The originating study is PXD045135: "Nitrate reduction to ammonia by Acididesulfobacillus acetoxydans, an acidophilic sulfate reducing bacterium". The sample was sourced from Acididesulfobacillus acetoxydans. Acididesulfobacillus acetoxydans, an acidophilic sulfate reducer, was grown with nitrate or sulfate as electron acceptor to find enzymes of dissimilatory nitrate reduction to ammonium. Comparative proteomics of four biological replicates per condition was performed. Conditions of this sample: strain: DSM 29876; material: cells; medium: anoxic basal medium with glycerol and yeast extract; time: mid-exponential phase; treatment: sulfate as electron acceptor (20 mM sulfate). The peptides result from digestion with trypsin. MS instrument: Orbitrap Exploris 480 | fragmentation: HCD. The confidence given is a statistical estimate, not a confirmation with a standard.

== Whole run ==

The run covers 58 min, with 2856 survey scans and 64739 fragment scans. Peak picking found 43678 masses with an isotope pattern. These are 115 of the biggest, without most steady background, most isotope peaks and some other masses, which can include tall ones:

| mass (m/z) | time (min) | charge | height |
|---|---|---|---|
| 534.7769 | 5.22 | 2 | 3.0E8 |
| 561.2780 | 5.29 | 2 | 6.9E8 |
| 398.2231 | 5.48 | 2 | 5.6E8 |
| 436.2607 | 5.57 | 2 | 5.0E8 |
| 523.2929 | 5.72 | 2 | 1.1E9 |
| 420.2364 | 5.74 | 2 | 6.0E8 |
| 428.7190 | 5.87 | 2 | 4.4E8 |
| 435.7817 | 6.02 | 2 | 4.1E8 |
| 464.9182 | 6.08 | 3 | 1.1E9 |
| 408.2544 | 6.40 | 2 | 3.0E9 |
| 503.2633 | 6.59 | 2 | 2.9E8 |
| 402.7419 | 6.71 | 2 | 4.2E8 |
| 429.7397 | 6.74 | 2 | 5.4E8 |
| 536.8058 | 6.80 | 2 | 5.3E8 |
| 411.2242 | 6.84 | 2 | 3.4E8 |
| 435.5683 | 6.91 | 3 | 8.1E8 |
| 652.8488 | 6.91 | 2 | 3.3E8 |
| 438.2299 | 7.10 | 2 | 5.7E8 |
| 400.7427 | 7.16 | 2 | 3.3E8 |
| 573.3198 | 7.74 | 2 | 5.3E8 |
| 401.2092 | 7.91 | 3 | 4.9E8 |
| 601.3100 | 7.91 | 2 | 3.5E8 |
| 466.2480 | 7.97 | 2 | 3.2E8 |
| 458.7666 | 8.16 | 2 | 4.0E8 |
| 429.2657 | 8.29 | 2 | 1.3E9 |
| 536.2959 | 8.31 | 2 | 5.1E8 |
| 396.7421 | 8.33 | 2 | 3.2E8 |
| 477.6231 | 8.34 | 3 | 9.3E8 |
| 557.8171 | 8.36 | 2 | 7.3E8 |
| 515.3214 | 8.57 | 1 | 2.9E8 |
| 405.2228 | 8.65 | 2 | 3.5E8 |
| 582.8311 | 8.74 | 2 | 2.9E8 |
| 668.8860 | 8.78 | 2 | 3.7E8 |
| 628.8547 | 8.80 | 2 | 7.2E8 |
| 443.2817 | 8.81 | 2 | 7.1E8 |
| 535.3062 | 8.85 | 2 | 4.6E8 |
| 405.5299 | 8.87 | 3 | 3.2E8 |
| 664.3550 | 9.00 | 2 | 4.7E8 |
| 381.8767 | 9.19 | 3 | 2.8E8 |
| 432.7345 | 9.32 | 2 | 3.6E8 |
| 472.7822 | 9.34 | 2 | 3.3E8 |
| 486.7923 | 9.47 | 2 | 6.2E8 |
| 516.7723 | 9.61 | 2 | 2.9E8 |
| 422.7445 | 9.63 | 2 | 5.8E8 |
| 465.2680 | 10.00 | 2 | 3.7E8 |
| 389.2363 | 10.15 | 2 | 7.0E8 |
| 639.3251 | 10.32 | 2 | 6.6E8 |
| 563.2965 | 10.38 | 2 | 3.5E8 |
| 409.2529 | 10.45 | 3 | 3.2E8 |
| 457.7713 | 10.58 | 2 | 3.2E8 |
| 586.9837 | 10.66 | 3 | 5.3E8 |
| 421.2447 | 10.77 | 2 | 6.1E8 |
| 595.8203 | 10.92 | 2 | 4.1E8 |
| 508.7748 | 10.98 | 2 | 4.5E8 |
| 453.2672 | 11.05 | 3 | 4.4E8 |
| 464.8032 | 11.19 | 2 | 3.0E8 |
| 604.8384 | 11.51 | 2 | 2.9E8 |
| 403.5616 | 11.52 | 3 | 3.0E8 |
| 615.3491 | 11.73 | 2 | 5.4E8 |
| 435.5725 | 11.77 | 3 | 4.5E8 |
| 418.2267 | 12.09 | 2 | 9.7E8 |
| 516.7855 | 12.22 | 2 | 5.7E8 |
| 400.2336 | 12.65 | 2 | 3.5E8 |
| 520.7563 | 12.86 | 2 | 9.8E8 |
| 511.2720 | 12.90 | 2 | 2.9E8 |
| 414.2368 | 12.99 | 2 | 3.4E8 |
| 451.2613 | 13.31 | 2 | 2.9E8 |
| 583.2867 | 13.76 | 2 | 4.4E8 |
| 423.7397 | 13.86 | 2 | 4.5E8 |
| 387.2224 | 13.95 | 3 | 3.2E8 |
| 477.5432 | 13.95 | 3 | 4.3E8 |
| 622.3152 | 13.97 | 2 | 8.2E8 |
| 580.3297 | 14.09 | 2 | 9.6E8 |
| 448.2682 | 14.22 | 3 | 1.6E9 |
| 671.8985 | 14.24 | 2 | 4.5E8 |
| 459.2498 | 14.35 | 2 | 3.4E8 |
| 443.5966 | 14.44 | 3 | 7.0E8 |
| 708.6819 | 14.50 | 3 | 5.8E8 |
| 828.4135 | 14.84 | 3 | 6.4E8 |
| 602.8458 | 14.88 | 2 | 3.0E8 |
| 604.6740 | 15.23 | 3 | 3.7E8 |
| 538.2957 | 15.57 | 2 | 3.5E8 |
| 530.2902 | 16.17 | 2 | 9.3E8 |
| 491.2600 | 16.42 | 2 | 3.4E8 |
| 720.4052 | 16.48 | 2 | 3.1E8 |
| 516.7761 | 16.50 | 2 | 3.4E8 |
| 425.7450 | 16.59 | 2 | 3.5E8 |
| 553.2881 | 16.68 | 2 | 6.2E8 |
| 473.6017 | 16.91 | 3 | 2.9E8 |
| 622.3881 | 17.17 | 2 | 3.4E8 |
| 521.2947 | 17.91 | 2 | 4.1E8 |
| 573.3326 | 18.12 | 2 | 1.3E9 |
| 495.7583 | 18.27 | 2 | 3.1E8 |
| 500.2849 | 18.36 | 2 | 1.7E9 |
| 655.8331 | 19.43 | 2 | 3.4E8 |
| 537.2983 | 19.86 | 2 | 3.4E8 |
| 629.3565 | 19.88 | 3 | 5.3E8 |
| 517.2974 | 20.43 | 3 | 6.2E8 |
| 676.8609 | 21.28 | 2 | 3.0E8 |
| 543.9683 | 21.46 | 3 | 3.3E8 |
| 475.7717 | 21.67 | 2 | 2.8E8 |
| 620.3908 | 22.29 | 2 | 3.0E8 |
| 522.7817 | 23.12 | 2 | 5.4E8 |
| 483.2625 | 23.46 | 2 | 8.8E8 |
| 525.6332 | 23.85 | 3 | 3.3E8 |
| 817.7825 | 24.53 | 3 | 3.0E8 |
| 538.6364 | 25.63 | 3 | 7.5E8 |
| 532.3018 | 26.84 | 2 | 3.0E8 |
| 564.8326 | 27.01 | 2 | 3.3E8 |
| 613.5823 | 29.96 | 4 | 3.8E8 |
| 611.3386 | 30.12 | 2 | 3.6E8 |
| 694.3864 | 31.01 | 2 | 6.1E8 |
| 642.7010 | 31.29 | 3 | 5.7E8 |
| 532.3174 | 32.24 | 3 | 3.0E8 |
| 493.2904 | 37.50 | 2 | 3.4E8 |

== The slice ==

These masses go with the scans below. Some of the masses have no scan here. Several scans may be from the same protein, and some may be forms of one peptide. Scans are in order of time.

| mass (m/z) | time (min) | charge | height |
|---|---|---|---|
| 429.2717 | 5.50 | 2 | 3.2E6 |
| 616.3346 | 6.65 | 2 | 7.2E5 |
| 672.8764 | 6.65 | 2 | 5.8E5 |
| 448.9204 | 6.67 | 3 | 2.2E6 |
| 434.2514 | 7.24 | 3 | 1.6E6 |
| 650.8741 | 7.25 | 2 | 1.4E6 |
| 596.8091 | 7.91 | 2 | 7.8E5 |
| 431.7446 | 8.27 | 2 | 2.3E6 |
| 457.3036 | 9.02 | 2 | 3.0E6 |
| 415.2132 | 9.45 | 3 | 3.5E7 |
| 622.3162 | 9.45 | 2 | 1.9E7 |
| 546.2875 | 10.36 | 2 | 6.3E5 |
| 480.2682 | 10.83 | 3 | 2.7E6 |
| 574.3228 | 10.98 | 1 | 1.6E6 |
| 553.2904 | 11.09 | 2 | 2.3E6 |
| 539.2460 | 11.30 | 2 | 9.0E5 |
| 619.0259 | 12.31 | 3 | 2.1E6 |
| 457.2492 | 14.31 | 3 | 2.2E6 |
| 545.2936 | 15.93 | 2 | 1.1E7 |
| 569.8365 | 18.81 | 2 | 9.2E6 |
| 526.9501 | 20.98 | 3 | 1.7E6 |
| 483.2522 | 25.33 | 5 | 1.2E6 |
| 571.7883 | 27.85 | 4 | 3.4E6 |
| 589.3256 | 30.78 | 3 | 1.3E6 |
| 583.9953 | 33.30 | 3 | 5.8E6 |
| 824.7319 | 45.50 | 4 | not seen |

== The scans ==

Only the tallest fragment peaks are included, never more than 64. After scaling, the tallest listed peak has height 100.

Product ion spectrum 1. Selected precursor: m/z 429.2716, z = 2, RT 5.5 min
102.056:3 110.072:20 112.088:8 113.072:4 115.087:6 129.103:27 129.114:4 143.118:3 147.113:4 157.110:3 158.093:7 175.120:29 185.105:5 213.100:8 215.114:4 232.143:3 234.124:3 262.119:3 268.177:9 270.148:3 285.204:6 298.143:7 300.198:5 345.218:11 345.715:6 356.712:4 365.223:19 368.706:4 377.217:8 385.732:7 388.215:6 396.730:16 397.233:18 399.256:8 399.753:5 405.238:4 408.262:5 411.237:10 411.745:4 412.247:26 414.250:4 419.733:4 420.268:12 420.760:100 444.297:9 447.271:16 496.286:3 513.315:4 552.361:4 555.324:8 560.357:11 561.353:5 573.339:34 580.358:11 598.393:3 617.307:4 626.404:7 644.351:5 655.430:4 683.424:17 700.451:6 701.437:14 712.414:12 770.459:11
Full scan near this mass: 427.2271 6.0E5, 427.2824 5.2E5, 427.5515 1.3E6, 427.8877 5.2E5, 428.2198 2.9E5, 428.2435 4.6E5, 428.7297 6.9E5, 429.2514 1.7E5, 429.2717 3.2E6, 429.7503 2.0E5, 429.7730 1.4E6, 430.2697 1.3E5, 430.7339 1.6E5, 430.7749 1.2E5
Assigned peaks:
102.056	imm(E)
112.088	imm(R-NH3)
129.114	imm(R)
157.110	y1-H2O
158.093	y1-NH3
175.120	y1
215.114	y2-NH3
232.143	y2
268.177	b2-NH3
285.204	b2
356.712	y6-NH3++
365.223	y6++
414.250	b3
420.268	parent-H2O++
420.760	parent-NH3++
444.297	y4
496.286	b4-NH3
513.315	b4
555.324	y5-H2O
573.339	y5
626.404	b5
655.430	a6
683.424	b6
712.414	y6-NH3
Candidates:
- KREVLGR [99%]
Source protein: Nicotinate-nucleotide--dimethylbenzimidazole phosphoribosyltransferase (cobT, A0A8S0XBY8)

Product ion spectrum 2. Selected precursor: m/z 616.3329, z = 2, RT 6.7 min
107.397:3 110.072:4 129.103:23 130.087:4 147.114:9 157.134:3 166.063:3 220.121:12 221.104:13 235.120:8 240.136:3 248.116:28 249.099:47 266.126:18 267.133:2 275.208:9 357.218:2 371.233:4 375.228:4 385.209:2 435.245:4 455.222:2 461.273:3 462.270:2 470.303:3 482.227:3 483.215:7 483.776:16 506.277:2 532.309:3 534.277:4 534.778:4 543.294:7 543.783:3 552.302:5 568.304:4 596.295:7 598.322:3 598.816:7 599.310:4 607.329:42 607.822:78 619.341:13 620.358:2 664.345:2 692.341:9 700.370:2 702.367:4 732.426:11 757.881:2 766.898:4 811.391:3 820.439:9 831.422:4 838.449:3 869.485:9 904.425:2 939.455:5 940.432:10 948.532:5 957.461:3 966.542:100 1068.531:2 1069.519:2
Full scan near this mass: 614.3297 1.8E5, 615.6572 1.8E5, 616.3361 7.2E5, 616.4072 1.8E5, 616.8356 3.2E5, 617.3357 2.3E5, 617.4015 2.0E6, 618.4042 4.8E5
Assigned peaks:
110.072	imm(H)
129.103	y1-H2O
130.087	y1-NH3
147.114	y1
235.120	HP internal
248.116	b2-H2O
249.099	b2-NH3
266.126	b2
275.208	y2
435.245	y8++
461.273	y4
482.227	b4-H2O
483.215	b4-NH3
483.776	y9++
506.277	PHISA internal
532.309	y5
534.277	b10-H2O++
534.778	b10-H2O++ isotope
543.294	y10-H2O++
543.783	y10-NH3++
552.302	y10++
596.295	b5-NH3
607.329	parent-H2O++
607.822	parent-NH3++
619.341	y6
732.426	y7
811.391	b8-NH3
869.485	y8
939.455	b9-H2O
940.432	b9-NH3
948.532	y9-H2O
957.461	b9
966.542	y9
1068.531	b10-NH3
Candidates:
- QHPHISAGEKK [99%]
Source protein: ATP synthase subunit delta (atpH, A0A8S0W6C7)

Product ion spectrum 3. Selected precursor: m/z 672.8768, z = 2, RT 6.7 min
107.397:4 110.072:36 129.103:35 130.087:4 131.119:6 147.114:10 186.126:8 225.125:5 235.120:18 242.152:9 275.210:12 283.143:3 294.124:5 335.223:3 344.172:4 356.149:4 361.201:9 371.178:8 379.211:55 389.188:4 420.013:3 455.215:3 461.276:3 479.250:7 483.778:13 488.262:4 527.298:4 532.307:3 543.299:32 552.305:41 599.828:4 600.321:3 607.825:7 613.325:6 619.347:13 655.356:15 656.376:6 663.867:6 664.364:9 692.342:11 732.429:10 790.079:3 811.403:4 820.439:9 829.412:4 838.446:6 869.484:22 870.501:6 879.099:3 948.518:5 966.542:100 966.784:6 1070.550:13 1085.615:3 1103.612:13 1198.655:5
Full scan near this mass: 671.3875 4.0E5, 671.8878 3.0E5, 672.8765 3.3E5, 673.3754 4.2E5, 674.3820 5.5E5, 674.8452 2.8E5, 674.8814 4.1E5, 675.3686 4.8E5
Against scan 2, this peptide measures about 113.09 Da heavier. The two peak together, so the shorter may have broken off the longer in the ion source. Recurring here: that scan's y4, y5, y6, y7, y8, y9, y9++ and y10++. Shifted by that mass: scan 2's b2 to 379.211 (b3 here), b9 to 1070.550 (b10 here).
Assigned peaks:
110.072	imm(H)
129.103	y1-H2O
130.087	y1-NH3
147.114	y1
225.125	b2-NH3
235.120	HP internal
242.152	b2
275.210	y2
361.201	b3-H2O
379.211	b3
461.276	y4
483.778	y9++
532.307	y5
543.299	y10-H2O++
552.305	y10++
599.828	b11++
607.825	y11-NH3++
613.325	b5
619.347	y6
663.867	parent-H2O++
664.364	parent-NH3++
732.429	y7
869.484	y8
948.518	y9-H2O
966.542	y9
1070.550	b10
1085.615	y10-H2O
1103.612	y10
1198.655	b11
Candidates:
- LQHPHISAGEKK [99%]
Source protein: ATP synthase subunit delta (atpH, A0A8S0W6C7)

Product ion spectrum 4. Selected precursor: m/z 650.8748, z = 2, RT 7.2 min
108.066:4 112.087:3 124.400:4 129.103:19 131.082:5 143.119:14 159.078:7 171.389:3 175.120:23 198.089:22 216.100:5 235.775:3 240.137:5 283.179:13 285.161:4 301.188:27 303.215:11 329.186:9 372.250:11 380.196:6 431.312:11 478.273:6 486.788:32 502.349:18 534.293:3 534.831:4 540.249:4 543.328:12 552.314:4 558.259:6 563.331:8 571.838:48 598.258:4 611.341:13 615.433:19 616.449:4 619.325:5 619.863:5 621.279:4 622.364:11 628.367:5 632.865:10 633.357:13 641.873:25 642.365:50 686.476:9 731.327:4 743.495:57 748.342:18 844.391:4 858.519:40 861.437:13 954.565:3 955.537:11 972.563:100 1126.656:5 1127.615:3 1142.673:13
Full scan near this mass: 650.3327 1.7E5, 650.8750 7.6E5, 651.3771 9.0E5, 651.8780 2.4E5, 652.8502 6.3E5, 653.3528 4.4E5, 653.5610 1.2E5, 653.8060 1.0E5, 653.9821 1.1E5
Assigned peaks:
112.087	imm(R-NH3)
131.082	a2
159.078	b2
175.120	y1
198.089	b3-H2O
216.100	b3
301.188	a4
303.215	y2
329.186	b4
372.250	y7++
431.312	y3
478.273	y9-NH3++
486.788	y9++
502.349	y4
540.249	b6-H2O
543.328	y10++
558.259	b6
563.331	y11-NH3++
571.838	y11++
615.433	y5
622.364	y12++
641.873	parent-H2O++
642.365	parent-NH3++
686.476	y6
743.495	y7
858.519	y8
955.537	y9-NH3
972.563	y9
1142.673	y11
Candidates:
- GTGINDGALAKKR [99%]
Source protein: Nicotinate-nucleotide--dimethylbenzimidazole phosphoribosyltransferase (cobT, A0A8S0XBY8)

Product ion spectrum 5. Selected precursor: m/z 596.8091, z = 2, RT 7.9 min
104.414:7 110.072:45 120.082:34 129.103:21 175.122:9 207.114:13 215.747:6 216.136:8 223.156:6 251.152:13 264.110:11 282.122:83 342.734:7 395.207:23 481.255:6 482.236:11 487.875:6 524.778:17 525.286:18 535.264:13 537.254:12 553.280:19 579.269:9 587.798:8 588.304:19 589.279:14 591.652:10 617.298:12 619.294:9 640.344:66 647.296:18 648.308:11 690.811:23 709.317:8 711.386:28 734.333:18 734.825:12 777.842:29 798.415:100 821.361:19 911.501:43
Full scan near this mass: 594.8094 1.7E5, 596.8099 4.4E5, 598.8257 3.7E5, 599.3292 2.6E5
Assigned peaks:
110.072	imm(H)
175.122	y1
223.156	HL-CO internal
251.152	HL internal
264.110	b3-H2O
282.122	b3
395.207	b4
482.236	b5
524.778	y10++
525.286	y5-H2O
535.264	b6-H2O
553.280	b6
587.798	parent-H2O++
588.304	parent-NH3++
640.344	y6
711.386	y7
798.415	y8
911.501	y9
Candidates:
- SGHLSAPSPSPR [99%]
Source protein: Major facilitator super MFS 1 (DEACI_2077, A0A8S0WYC9)

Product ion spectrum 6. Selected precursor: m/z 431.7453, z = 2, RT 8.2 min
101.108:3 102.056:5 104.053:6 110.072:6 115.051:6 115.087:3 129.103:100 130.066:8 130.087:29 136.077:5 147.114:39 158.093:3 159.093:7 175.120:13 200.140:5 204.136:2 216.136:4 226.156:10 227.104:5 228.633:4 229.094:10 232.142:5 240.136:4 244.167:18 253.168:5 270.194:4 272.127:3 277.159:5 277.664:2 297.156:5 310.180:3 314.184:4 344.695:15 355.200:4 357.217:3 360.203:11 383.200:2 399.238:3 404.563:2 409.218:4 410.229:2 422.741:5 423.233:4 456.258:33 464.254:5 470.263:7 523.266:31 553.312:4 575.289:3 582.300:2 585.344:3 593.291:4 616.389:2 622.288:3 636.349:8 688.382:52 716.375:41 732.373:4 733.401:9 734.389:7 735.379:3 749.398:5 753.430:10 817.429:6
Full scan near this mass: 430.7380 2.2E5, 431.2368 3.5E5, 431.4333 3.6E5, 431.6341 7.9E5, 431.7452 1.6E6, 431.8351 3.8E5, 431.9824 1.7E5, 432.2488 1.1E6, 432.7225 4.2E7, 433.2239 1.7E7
Assigned peaks:
101.108	imm(K)
102.056	imm(E)
129.103	y1-H2O
130.087	y1-NH3
136.077	imm(Y)
147.114	y1
228.633	b4++
253.168	b2-NH3
270.194	b2
277.159	b5++
310.180	y2
399.238	b3
422.741	parent-H2O++
423.233	parent-NH3++
456.258	b4
464.254	y4
553.312	b5
575.289	y5-H2O
593.291	y5
688.382	a6
716.375	b6
732.373	y6-NH3
749.398	y6
Candidates:
- IREGPYK [99%]
Source protein: UDP-N-acetylglucosamine 1-carboxyvinyltransferase (murA, A0A8S0VVK7)

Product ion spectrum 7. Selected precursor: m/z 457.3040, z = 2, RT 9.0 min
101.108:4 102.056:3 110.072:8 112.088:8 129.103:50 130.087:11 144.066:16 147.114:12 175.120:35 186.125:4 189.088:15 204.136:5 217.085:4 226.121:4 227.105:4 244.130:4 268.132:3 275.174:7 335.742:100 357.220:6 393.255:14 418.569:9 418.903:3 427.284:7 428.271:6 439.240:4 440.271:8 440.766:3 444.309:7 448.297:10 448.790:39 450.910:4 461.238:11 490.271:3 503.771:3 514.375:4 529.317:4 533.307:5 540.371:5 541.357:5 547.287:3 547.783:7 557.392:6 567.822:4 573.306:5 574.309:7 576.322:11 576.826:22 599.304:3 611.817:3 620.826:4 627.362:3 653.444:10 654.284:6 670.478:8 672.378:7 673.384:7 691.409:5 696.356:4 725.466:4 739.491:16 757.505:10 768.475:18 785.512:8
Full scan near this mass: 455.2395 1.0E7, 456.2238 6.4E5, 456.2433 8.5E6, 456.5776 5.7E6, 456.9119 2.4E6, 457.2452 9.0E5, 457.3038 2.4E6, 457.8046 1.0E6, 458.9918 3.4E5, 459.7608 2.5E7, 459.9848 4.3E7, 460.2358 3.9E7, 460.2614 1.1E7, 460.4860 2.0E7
Assigned peaks:
101.108	a1
112.088	imm(R-NH3)
175.120	y1
226.121	b2-H2O
227.105	b2-NH3
244.130	b2
335.742	y5++
357.220	b3
393.255	y6++
427.284	y3-NH3
444.309	y3
448.297	parent-H2O++
448.790	parent-NH3++
540.371	y4-NH3
557.392	y4
653.444	y5-NH3
670.478	y5
739.491	b6
768.475	y6-NH3
785.512	y6
Candidates:
- KDLLLRR [98%]
Source protein: Protein-arginine kinase (mcsB, A0A8S0WEE4)

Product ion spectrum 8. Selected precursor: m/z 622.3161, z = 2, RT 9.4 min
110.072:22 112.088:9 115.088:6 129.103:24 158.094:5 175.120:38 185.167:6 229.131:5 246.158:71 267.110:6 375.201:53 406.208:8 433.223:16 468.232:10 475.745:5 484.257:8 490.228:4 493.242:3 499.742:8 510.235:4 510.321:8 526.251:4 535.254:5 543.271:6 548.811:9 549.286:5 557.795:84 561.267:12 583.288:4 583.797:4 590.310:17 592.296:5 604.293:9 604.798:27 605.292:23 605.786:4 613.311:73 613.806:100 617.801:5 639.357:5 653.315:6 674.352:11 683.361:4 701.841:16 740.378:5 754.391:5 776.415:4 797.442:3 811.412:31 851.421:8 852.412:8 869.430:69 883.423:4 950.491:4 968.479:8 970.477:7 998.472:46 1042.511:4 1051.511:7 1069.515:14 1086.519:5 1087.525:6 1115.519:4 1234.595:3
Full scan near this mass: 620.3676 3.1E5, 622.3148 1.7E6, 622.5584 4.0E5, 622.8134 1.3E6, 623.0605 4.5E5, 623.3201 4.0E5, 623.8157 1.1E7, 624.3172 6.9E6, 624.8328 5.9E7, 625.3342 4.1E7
Assigned peaks:
110.072	imm(H)
112.088	imm(R-NH3)
158.094	y1-NH3
175.120	y1
229.131	y2-NH3
246.158	y2
375.201	y3
406.208	y7++
433.223	b3
475.745	y8-NH3++
484.257	y8++
490.228	y4
499.742	b8++
526.251	b9-H2O++
535.254	b9++
549.286	y9-NH3++
557.795	y9++
561.267	y5
613.311	parent-H2O++
613.806	parent-NH3++
674.352	y6
683.361	b5
811.412	y7
851.421	b7-H2O
852.412	b7-NH3
869.430	b7
950.491	y8-NH3
970.477	a8
998.472	b8
1051.511	b9-H2O
1069.515	b9
Candidates:
- EFRHLADEAR [99%]
Source protein: ATP synthase subunit delta (atpH, A0A8S0W6C7)
Probable second peptide in the scan: VLKDHEPEHPAAEEEHEHVVR/4 at m/z 622.56, with y4 510.321, y5 639.357, y6 776.415, y10 1234.595

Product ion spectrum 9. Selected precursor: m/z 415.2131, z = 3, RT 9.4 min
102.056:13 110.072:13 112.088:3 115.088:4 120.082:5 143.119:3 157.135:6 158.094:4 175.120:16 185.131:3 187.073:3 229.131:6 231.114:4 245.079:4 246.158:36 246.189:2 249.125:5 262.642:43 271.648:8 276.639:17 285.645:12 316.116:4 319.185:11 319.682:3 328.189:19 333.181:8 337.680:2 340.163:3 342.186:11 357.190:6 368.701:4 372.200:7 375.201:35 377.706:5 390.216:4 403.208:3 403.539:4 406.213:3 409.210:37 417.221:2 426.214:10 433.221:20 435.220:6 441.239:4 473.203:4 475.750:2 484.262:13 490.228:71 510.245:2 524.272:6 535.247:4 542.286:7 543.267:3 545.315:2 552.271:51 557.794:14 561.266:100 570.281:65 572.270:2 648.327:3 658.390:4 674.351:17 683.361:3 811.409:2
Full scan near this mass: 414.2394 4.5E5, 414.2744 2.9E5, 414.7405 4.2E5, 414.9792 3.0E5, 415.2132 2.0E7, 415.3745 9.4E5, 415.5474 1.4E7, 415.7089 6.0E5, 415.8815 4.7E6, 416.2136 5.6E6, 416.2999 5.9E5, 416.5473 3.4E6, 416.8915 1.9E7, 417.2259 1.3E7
Same neutral mass as scan 8, at another charge and at about the same time. Recurring here: scan 8's y3, y4, y5, y6, y7, y7++, y8++ and y9++.
Assigned peaks:
102.056	a1
110.072	imm(H)
112.088	imm(R-NH3)
120.082	imm(F)
157.135	LA-CO internal
158.094	y1-NH3
175.120	y1
185.131	LA internal
187.073	AD internal
229.131	y2-NH3
245.079	DE internal
246.158	y2
249.125	a2
276.639	b4-H2O++
285.645	b4++
316.116	ADE internal
333.181	b5-H2O++
337.680	y6++
342.186	b5++
357.190	y3-H2O
368.701	b6-H2O++
372.200	y9+++
375.201	y3
377.706	b6++
406.213	y7++
409.210	parent-H2O+++
426.214	b7-H2O++
433.221	b3
435.220	b7++
441.239	FRH internal
473.203	y4-NH3
475.750	y8-NH3++
484.262	y8++
490.228	y4
542.286	a4
552.271	b4-H2O
557.794	y9++
561.266	y5
570.281	b4
674.351	y6
683.361	b5
811.409	y7
Candidates:
- EFRHLADEAR [99%]
Source protein: ATP synthase subunit delta (atpH, A0A8S0W6C7)

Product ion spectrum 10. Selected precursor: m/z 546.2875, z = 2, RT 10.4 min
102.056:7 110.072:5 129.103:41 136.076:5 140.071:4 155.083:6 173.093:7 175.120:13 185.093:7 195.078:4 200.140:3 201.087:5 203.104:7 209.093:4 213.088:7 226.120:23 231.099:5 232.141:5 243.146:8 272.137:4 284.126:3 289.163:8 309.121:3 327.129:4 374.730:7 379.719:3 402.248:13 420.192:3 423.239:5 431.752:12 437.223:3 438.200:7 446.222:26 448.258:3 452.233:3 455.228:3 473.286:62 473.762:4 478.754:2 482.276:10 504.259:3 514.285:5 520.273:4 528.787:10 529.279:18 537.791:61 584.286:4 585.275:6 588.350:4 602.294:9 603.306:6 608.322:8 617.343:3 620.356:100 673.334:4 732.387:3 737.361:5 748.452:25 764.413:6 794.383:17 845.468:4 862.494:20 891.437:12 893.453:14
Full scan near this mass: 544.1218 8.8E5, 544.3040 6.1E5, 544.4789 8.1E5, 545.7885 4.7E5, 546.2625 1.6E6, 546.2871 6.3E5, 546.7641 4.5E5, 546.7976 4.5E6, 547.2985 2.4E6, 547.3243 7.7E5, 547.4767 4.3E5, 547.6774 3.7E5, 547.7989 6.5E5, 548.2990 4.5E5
Assigned peaks:
175.120	y1
232.141	y2
327.129	b4-CH4SO
588.350	y5
Candidates:
- M[Oxidation]GADIKIDGR [90%]
Source protein: UDP-N-acetylglucosamine 1-carboxyvinyltransferase (murA, A0A8S0VVK7)

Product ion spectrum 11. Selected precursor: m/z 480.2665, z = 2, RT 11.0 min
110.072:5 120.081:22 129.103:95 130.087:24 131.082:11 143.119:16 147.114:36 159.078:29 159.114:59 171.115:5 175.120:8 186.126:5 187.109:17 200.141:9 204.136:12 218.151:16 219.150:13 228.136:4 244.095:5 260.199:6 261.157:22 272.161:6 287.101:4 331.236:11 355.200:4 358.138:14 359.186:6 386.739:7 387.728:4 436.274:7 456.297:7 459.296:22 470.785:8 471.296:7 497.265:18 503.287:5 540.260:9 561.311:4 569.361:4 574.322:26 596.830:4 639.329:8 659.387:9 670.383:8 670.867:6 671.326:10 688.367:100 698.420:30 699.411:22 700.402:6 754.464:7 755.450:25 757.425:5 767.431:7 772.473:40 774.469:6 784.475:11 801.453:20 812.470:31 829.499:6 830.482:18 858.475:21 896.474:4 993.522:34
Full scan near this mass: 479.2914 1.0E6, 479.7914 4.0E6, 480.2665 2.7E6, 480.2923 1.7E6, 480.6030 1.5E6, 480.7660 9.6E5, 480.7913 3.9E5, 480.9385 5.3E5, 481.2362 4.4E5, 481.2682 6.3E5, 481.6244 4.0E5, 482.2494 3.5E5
Assigned peaks:
129.103	y1-H2O
130.087	y1-NH3
131.082	a2
147.114	y1
159.078	b2
200.141	y2-H2O
218.151	y2
244.095	DGA internal
272.161	b3
287.101	NDG internal
331.236	y3
358.138	NDGA internal
459.296	y5
574.322	y6
688.367	y7
801.453	y8
858.475	y9
Candidates:
- TGINDGALAK [99%]
Source protein: Nicotinate-nucleotide--dimethylbenzimidazole phosphoribosyltransferase (cobT, A0A8S0XBY8)

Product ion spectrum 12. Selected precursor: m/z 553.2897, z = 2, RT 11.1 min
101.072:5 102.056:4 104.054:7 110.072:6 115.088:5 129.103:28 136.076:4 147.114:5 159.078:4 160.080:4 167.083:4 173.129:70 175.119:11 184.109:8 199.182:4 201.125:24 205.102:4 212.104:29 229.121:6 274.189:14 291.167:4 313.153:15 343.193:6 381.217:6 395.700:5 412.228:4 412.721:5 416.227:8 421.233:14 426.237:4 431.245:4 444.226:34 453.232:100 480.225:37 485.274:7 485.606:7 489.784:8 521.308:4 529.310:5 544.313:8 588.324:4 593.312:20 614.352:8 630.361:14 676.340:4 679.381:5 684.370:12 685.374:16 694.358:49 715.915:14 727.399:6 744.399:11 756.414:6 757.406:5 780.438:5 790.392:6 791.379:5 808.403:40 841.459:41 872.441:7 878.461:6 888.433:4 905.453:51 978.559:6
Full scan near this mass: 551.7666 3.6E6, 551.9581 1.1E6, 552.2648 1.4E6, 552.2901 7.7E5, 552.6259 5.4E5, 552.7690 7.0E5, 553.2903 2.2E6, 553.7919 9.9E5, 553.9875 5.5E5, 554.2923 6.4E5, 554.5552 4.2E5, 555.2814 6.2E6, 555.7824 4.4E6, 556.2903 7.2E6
Assigned peaks:
104.054	imm(M)
173.129	a2
175.119	y1
184.109	PN-CO internal
201.125	b2
212.104	PN internal
313.153	PNT internal
395.700	y7-H2O++
416.227	y4-CH4SO
421.233	y8-CH4SO++
426.237	PNTL internal
444.226	y8-H2O++
453.232	y8++
480.225	y4
529.310	y5-CH4SO
593.312	y5
630.361	y6-CH4SO
694.358	y6
744.399	y7-CH4SO
790.392	y7-H2O
791.379	y7-NH3
808.403	y7
841.459	y8-CH4SO
888.433	y8-NH3
905.453	y8
Candidates:
- TVPNTLSM[Oxidation]AR [99%]
Source protein: Sporulation and spore germination (DEACI_0140, A0A8S0WKP5)

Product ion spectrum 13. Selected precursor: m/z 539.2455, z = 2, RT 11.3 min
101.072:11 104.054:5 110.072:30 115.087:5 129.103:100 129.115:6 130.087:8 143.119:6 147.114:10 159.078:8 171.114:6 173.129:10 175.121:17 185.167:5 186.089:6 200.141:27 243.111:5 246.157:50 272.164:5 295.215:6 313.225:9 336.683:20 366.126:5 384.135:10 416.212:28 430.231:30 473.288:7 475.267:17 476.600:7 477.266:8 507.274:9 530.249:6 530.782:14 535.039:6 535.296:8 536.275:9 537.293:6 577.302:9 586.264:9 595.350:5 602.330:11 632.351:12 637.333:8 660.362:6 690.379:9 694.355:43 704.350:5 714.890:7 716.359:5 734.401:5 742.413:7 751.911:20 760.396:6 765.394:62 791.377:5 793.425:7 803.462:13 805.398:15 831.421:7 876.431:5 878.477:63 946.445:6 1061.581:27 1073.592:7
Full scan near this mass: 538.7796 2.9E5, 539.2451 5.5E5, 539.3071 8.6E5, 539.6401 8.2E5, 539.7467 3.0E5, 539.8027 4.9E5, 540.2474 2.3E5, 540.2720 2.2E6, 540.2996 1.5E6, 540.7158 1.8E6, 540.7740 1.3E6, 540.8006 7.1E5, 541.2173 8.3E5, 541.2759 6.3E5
Assigned peaks:
104.054	imm(M)
110.072	imm(H)
129.115	imm(R)
175.121	y1
246.157	y2
366.126	b3-H2O
384.135	b3
416.212	y7++
637.333	y5
694.355	y6
831.421	y7
946.445	y8
Candidates:
- MDHGYLDAR [99%]
Source protein: UDP-N-acetylglucosamine 1-carboxyvinyltransferase (murA, A0A8S0VVK7)
Probable second peptide in the scan: AKIYEQIGR/2 at m/z 539.31, with b2 200.141, b3 313.225, y4 473.288, y5 602.330, y6 765.394, y7 878.477

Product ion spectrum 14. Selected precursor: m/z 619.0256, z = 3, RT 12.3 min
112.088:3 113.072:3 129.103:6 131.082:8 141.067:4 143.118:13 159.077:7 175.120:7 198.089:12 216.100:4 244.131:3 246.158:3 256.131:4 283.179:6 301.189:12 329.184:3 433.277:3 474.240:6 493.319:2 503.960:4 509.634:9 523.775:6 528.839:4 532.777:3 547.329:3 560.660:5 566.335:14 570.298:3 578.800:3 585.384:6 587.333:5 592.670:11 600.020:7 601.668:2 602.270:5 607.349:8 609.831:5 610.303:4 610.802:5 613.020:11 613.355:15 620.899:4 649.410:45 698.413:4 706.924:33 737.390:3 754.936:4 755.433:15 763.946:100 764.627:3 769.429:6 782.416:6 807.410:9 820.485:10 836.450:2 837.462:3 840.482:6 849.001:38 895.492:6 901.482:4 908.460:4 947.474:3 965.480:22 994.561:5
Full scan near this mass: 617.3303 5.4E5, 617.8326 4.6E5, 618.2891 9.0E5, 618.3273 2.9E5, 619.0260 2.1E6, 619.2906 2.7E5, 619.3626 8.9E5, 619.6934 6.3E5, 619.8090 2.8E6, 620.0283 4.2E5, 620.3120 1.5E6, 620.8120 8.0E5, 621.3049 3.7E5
Compared with scan 4, the neutral mass is about 554.32 Da heavier. The peaks in common include scan 4's b2, b3, b4 and y1. Moved by the same mass, divided by the ion's charge: scan 4's y7++ to 649.410 (y12++ here), y9++ to 763.946 (y14++ here), y10++ to 820.485 (y15++ here), y11++ to 849.001 (y16++ here).
Assigned peaks:
112.088	imm(R-NH3)
131.082	a2
141.067	b2-H2O
159.077	b2
175.120	y1
198.089	b3-H2O
216.100	b3
301.189	a4
329.184	b4
493.319	y8++
528.839	y9++
547.329	y15+++
566.335	y16+++
585.384	y10++
600.020	y17+++
613.020	parent-H2O+++
613.355	parent-NH3+++
620.899	y11++
649.410	y12++
698.413	y13-NH3++
706.924	y13++
754.936	y14-H2O++
755.433	y14-NH3++
763.946	y14++
820.485	y15++
840.482	y16-NH3++
849.001	y16++
Candidates:
- GTGINDGALAKKREVLGR [99%]
Source protein: Nicotinate-nucleotide--dimethylbenzimidazole phosphoribosyltransferase (cobT, A0A8S0XBY8)

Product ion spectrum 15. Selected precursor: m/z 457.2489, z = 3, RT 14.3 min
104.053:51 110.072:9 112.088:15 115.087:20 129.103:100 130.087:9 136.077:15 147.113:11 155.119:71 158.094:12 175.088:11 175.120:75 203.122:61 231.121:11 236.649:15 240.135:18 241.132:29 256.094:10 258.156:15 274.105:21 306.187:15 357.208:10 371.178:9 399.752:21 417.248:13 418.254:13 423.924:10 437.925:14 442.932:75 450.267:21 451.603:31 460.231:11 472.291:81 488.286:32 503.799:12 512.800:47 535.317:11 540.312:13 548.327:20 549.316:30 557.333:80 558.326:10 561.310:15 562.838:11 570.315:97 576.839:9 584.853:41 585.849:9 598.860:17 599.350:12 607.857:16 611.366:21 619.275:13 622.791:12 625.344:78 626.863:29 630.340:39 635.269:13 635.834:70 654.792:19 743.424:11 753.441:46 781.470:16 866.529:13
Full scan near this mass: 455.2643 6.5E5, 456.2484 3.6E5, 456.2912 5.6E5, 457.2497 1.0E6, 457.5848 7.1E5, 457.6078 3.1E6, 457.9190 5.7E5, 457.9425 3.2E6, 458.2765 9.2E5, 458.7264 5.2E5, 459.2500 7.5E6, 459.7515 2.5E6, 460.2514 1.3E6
Assigned peaks:
104.053	imm(M)
110.072	imm(H)
112.088	imm(R-NH3)
158.094	y1-NH3
175.120	y1
203.122	a2
256.094	DGT-H2O internal
274.105	DGT internal
417.248	y3
488.286	y4
503.799	y9-H2O++
512.800	y9++
561.310	y10-H2O++
570.315	y10++
625.344	y5
635.834	y11++
753.441	y6
866.529	y7
Candidates:
- VMDGTIKHALER [99%]
Source protein: ATP synthase subunit delta (atpH, A0A8S0W6C7)

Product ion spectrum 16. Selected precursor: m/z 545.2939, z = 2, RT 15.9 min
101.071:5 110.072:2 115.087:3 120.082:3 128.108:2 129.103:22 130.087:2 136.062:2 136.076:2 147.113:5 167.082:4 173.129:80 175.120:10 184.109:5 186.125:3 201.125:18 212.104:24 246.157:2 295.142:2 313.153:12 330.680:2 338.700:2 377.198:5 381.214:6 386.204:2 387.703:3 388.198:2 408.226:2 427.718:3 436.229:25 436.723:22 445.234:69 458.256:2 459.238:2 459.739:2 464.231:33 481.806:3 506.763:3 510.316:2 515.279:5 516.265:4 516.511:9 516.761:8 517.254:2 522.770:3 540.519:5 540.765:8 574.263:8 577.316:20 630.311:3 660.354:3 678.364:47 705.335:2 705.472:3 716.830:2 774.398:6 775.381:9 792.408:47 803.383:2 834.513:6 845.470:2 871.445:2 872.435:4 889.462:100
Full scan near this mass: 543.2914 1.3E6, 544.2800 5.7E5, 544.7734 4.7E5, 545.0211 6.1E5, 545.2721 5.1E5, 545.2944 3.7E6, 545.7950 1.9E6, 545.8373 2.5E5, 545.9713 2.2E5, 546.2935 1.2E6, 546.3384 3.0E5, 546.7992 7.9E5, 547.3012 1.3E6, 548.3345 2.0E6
Against scan 12, this peptide measures about 15.99 Da lighter. Recurring here: scan 12's b2 and y1. Shifted by that mass: scan 12's y4 to 464.231, y5 to 577.316, y6 to 678.364, y7 to 792.408, y8 to 889.462.
Assigned peaks:
173.129	a2
175.120	y1
184.109	PN-CO internal
201.125	b2
212.104	PN internal
246.157	y2
295.142	PNT-H2O internal
313.153	PNT internal
330.680	y6-H2O++
377.198	y3
387.703	y7-H2O++
388.198	y7-NH3++
436.229	y8-H2O++
436.723	y8-NH3++
445.234	y8++
464.231	y4
577.316	y5
660.354	y6-H2O
678.364	y6
774.398	y7-H2O
775.381	y7-NH3
792.408	y7
871.445	y8-H2O
872.435	y8-NH3
889.462	y8
Candidates:
- TVPNTLSMAR [99%]
Source protein: Sporulation and spore germination (DEACI_0140, A0A8S0WKP5)

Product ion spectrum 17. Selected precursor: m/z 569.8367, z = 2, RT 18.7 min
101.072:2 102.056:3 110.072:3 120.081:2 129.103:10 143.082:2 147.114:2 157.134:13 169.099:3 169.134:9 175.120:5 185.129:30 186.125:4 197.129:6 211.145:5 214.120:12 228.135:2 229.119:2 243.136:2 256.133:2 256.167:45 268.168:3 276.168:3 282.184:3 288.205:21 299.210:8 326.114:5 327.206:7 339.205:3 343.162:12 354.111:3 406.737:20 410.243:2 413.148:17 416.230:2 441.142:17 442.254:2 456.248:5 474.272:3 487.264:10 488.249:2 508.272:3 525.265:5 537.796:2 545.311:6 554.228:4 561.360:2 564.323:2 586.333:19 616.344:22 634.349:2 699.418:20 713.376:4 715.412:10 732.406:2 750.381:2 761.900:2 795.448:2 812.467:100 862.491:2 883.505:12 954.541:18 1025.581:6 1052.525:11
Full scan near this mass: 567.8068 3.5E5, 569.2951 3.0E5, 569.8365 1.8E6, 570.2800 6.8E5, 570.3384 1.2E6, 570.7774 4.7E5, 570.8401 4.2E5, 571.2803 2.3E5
Assigned peaks:
143.082	AA internal
157.134	a2
169.099	AP internal
169.134	PV-CO internal
175.120	y1
185.129	b2
197.129	PV internal
214.120	AAA internal
229.119	DL internal
256.167	b3
268.168	APV internal
288.205	y2
299.210	a4
327.206	b4
339.205	AAPV internal
406.737	y8++
410.243	PVAAA internal
442.254	y9++
474.272	y4
545.311	y5
616.344	y6
715.412	y7
812.467	y8
883.505	y9
954.541	y10
1025.581	y11
Candidates:
- LAAAPVAAADLR [99%]
Source protein: UDP-N-acetylglucosamine 1-carboxyvinyltransferase (murA, A0A8S0VVK7)

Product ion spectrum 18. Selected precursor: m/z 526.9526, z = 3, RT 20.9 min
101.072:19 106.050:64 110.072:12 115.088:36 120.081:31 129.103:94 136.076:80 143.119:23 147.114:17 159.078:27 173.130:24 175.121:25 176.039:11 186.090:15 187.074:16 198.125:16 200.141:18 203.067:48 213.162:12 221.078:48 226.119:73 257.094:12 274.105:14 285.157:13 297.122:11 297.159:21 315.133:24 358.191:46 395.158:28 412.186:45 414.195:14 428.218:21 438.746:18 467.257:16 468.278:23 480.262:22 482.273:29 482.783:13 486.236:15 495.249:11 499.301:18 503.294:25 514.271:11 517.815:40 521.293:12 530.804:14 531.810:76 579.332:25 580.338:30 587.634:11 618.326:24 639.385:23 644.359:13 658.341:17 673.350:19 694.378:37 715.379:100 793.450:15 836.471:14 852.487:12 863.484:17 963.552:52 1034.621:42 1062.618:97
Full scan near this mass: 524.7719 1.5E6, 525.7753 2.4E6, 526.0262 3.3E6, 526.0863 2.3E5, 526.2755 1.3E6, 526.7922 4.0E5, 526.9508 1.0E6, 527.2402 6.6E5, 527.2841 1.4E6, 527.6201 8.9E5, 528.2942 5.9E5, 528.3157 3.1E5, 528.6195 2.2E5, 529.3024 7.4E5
Assigned peaks:
101.072	imm(Q)
106.050	y1
120.081	imm(F)
200.141	b2
203.067	y2-H2O
221.078	y2
274.105	y3-H2O
297.159	PQA internal
315.133	QAD internal
412.186	PQAD internal
482.273	b8++
531.810	b9++
580.338	b10++
644.359	b11++
963.552	b8
1034.621	a9
1062.618	b9
Candidates:
- AKFIREAFVPQADS [99%]
Source protein: Protein-arginine kinase (mcsB, A0A8S0WEE4)

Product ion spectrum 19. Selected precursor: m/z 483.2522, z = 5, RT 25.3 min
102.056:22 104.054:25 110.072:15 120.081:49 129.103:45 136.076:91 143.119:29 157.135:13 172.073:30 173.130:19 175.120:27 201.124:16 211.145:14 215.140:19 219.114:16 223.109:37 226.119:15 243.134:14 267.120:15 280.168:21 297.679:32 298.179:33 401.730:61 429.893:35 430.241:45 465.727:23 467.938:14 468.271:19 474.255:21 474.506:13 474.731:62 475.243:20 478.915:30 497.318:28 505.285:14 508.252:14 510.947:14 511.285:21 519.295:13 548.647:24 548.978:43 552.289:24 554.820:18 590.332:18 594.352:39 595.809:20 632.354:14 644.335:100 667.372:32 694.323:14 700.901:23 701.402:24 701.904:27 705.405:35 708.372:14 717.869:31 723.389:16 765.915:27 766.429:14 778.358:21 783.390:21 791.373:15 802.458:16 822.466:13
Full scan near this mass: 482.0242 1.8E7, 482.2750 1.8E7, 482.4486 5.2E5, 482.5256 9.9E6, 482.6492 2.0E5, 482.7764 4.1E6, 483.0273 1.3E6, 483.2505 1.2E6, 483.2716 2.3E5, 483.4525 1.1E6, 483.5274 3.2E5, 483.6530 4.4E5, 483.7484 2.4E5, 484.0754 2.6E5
Assigned peaks:
102.056	imm(E)
104.054	imm(M)
110.072	imm(H)
120.081	imm(F)
129.103	y1-H2O
136.076	imm(Y)
173.130	a2
201.124	b2
280.168	b3-H2O
297.679	y5++
298.179	b3
429.893	y12+++
478.915	y13+++
552.289	y10++
594.352	y5
595.809	y11++
644.335	y12++
717.869	y13++
723.389	y6
783.390	y14++
822.466	y7
Candidates:
- LSPLSVSYMFPSHGSVEPGHRK [90%]
Source protein: Nicotinate-nucleotide--dimethylbenzimidazole phosphoribosyltransferase (cobT, A0A8S0XBY8)

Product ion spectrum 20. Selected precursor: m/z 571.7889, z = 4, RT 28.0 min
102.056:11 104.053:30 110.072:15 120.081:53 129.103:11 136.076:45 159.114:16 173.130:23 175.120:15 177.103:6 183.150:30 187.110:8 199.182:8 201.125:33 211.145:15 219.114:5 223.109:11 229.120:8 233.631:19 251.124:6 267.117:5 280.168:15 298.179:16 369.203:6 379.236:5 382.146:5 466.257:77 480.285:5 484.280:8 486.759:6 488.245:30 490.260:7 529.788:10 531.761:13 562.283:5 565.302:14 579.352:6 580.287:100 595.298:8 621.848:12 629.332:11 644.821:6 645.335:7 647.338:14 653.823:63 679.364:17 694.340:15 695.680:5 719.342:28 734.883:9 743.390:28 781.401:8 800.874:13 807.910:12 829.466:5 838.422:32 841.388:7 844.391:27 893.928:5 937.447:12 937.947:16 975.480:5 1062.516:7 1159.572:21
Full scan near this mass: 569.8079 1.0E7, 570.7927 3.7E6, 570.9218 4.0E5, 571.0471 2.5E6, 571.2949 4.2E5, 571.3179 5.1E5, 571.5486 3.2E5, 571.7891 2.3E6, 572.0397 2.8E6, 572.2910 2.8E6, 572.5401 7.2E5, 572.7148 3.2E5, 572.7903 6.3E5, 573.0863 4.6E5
Against scan 19, this peptide measures about 128.10 Da lighter. Shared peaks include scan 19's b2 and b3. Shifted by that mass, divided by the ion's charge: that scan's y5 to 466.257 (y4 here), y5++ to 233.631 (y4++ here), y6 to 595.298 (y5 here), y10++ to 488.245 (y9++ here), y11++ to 531.761 (y10++ here).
Assigned peaks:
102.056	imm(E)
104.053	imm(M)
110.072	imm(H)
120.081	imm(F)
136.076	imm(Y)
159.114	SV-CO internal
173.130	a2
175.120	y1
183.150	PL-CO internal
187.110	SV internal
201.125	b2
211.145	PL internal
229.120	VE internal
233.631	y4++
280.168	b3-H2O
298.179	b3
369.203	y3
382.146	SYM internal
466.257	y4
480.285	b5-H2O
484.280	PLSVS internal
488.245	y9++
531.761	y10++
579.352	b6-H2O
580.287	y11++
595.298	y5
644.821	y12-H2O++
653.823	y12++
719.342	y13++
781.401	y7
800.874	y14++
838.422	y8
844.391	y15++
893.928	y16++
937.447	y17++
937.947	y17++ isotope
975.480	y9
1062.516	y10
1159.572	y11
Candidates:
- LSPLSVSYMFPSHGSVEPGHR [99%]
Source protein: Nicotinate-nucleotide--dimethylbenzimidazole phosphoribosyltransferase (cobT, A0A8S0XBY8)

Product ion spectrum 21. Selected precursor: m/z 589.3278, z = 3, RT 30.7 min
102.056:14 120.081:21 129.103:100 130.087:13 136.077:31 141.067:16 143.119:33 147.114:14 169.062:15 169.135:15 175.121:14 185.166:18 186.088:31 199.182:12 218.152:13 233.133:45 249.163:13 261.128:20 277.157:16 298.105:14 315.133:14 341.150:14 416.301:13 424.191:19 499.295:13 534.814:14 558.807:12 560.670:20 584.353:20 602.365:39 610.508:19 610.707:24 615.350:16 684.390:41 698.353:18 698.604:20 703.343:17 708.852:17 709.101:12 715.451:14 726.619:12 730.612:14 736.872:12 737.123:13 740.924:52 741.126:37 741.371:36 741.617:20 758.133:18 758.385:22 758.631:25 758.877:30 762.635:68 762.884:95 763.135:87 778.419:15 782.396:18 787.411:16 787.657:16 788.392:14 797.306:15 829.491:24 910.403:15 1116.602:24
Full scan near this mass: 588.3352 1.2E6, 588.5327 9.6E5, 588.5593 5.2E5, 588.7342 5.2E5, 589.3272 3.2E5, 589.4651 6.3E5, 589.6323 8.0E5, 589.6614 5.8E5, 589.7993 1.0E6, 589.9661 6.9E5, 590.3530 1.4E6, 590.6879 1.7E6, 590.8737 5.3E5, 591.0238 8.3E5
Assigned peaks:
136.077	imm(Y)
175.121	y1
233.133	a2
261.128	b2
416.301	y3
424.191	b3
558.807	y10++
584.353	y5-H2O
602.365	y5
615.350	y11++
715.451	y6
787.411	b14-H2O++
829.491	y7
1116.602	y10
Candidates:
- M[Oxidation]LYLLDTANLADIKR [99%]
Source protein: Transaldolase (DEACI_0758, A0A8S0W1Y0)

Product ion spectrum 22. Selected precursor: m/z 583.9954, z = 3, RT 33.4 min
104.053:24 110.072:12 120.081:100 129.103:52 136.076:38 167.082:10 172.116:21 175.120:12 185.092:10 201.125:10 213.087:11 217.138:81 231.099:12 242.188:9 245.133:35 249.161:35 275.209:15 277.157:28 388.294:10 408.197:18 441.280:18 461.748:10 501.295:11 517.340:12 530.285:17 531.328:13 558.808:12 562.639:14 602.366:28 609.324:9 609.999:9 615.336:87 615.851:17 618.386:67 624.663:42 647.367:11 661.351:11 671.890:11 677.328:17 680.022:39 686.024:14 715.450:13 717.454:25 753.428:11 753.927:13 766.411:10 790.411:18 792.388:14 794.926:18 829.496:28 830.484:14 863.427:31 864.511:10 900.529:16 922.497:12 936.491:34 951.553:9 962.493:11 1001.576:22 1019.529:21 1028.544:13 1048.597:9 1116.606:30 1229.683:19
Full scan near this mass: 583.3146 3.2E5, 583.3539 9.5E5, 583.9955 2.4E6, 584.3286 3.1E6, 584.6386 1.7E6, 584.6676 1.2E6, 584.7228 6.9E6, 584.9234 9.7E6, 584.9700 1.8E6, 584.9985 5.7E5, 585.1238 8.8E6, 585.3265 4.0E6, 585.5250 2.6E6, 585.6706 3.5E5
Relative to scan 21, this peptide measures about 16.00 Da lighter. Recurring here: that scan's y1, y5, y6, y7, y10 and y10++. Moved by the same mass: that scan's b2 to 245.133, b3 to 408.197.
Assigned peaks:
104.053	imm(M)
136.076	imm(Y)
175.120	y1
217.138	a2
245.133	b2
408.197	b3
501.295	y9++
531.328	y4
558.808	y10++
602.366	y5
671.890	y12++
715.450	y6
753.428	y13++
753.927	y13++ isotope
829.496	y7
900.529	y8
1001.576	y9
1116.606	y10
1229.683	y11
Candidates:
- MLYLLDTANLADIKR [99%]
Source protein: Transaldolase (DEACI_0758, A0A8S0W1Y0)
Probable second peptide in the scan: GFKSEQIVAMLRQMN/3 at m/z 584.64, with y5 661.351, b6 677.328, b7 790.411, y6 792.388, y7 863.427, y8 962.493

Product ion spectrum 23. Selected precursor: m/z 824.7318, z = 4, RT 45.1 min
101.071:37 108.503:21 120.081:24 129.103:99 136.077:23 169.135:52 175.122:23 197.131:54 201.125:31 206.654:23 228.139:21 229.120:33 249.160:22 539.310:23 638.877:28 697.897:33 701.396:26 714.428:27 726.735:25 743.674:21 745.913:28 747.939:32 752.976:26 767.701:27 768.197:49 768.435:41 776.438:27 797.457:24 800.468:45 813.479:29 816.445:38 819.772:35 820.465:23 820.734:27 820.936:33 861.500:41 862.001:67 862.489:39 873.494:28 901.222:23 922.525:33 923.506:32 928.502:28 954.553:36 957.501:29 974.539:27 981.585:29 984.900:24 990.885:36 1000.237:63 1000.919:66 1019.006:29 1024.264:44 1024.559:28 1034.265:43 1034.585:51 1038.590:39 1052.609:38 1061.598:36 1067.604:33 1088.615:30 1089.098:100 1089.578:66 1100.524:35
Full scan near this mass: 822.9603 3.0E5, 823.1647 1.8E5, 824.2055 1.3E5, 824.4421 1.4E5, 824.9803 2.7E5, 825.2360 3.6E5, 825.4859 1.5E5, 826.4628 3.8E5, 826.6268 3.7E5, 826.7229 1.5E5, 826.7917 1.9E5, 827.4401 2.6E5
Assigned peaks: none
Candidates: no confident match

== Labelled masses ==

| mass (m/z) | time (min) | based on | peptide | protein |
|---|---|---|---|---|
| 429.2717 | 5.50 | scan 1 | KREVLGR | cobT |
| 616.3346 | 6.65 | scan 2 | QHPHISAGEKK | atpH |
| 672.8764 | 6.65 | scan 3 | LQHPHISAGEKK | atpH |
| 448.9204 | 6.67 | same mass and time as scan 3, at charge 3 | LQHPHISAGEKK | atpH |
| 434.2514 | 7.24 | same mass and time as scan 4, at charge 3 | GTGINDGALAKKR | cobT |
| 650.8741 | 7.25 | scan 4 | GTGINDGALAKKR | cobT |
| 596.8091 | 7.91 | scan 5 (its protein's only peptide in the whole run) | SGHLSAPSPSPR | Major facilitator super MFS 1 (A0A8S0WYC9) (rests on one peptide) |
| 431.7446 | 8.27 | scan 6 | IREGPYK | murA |
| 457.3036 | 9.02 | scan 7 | KDLLLRR | mcsB |
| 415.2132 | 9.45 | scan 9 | EFRHLADEAR | atpH |
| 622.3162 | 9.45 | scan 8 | EFRHLADEAR | atpH |
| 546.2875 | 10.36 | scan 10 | M[Oxidation]GADIKIDGR | murA |
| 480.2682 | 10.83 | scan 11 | TGINDGALAK | cobT |
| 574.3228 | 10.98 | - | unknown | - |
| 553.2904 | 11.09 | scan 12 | TVPNTLSM[Oxidation]AR | Sporulation and spore germination (A0A8S0WKP5) |
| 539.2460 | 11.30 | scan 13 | MDHGYLDAR | murA |
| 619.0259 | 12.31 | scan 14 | GTGINDGALAKKREVLGR | cobT |
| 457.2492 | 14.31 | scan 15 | VMDGTIKHALER | atpH |
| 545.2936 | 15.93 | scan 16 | TVPNTLSMAR | Sporulation and spore germination (A0A8S0WKP5) |
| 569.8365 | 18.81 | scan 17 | LAAAPVAAADLR | murA |
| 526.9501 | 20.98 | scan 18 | AKFIREAFVPQADS | mcsB |
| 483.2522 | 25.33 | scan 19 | LSPLSVSYMFPSHGSVEPGHRK | cobT |
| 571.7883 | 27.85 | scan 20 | LSPLSVSYMFPSHGSVEPGHR | cobT |
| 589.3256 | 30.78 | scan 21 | M[Oxidation]LYLLDTANLADIKR | Transaldolase (A0A8S0W1Y0) |
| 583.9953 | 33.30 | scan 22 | MLYLLDTANLADIKR | Transaldolase (A0A8S0W1Y0) |
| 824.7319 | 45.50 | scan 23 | unknown | - |

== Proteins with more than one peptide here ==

- Scans 1, 4, 11, 14, 19 and 20: 6 peptides of Nicotinate-nucleotide--dimethylbenzimidazole phosphoribosyltransferase (cobT, A0A8S0XBY8). These scans cover residues 213-230 and 288-309 of its 362 residues.
- Scans 2, 3, 8, 9 and 15: 4 peptides of ATP synthase subunit delta (atpH, A0A8S0W6C7). These scans cover residues 48-59, 96-105 and 160-171 of its 184 residues.
- Scans 6, 10, 13 and 17: 4 peptides of UDP-N-acetylglucosamine 1-carboxyvinyltransferase (murA, A0A8S0VVK7). These scans cover residues 139-147, 283-289, 340-349 and 359-370 of its 416 residues.
- Scans 7 and 18: 2 peptides of Protein-arginine kinase (mcsB, A0A8S0WEE4). These scans cover residues 26-32 and 361-374 of its 374 residues.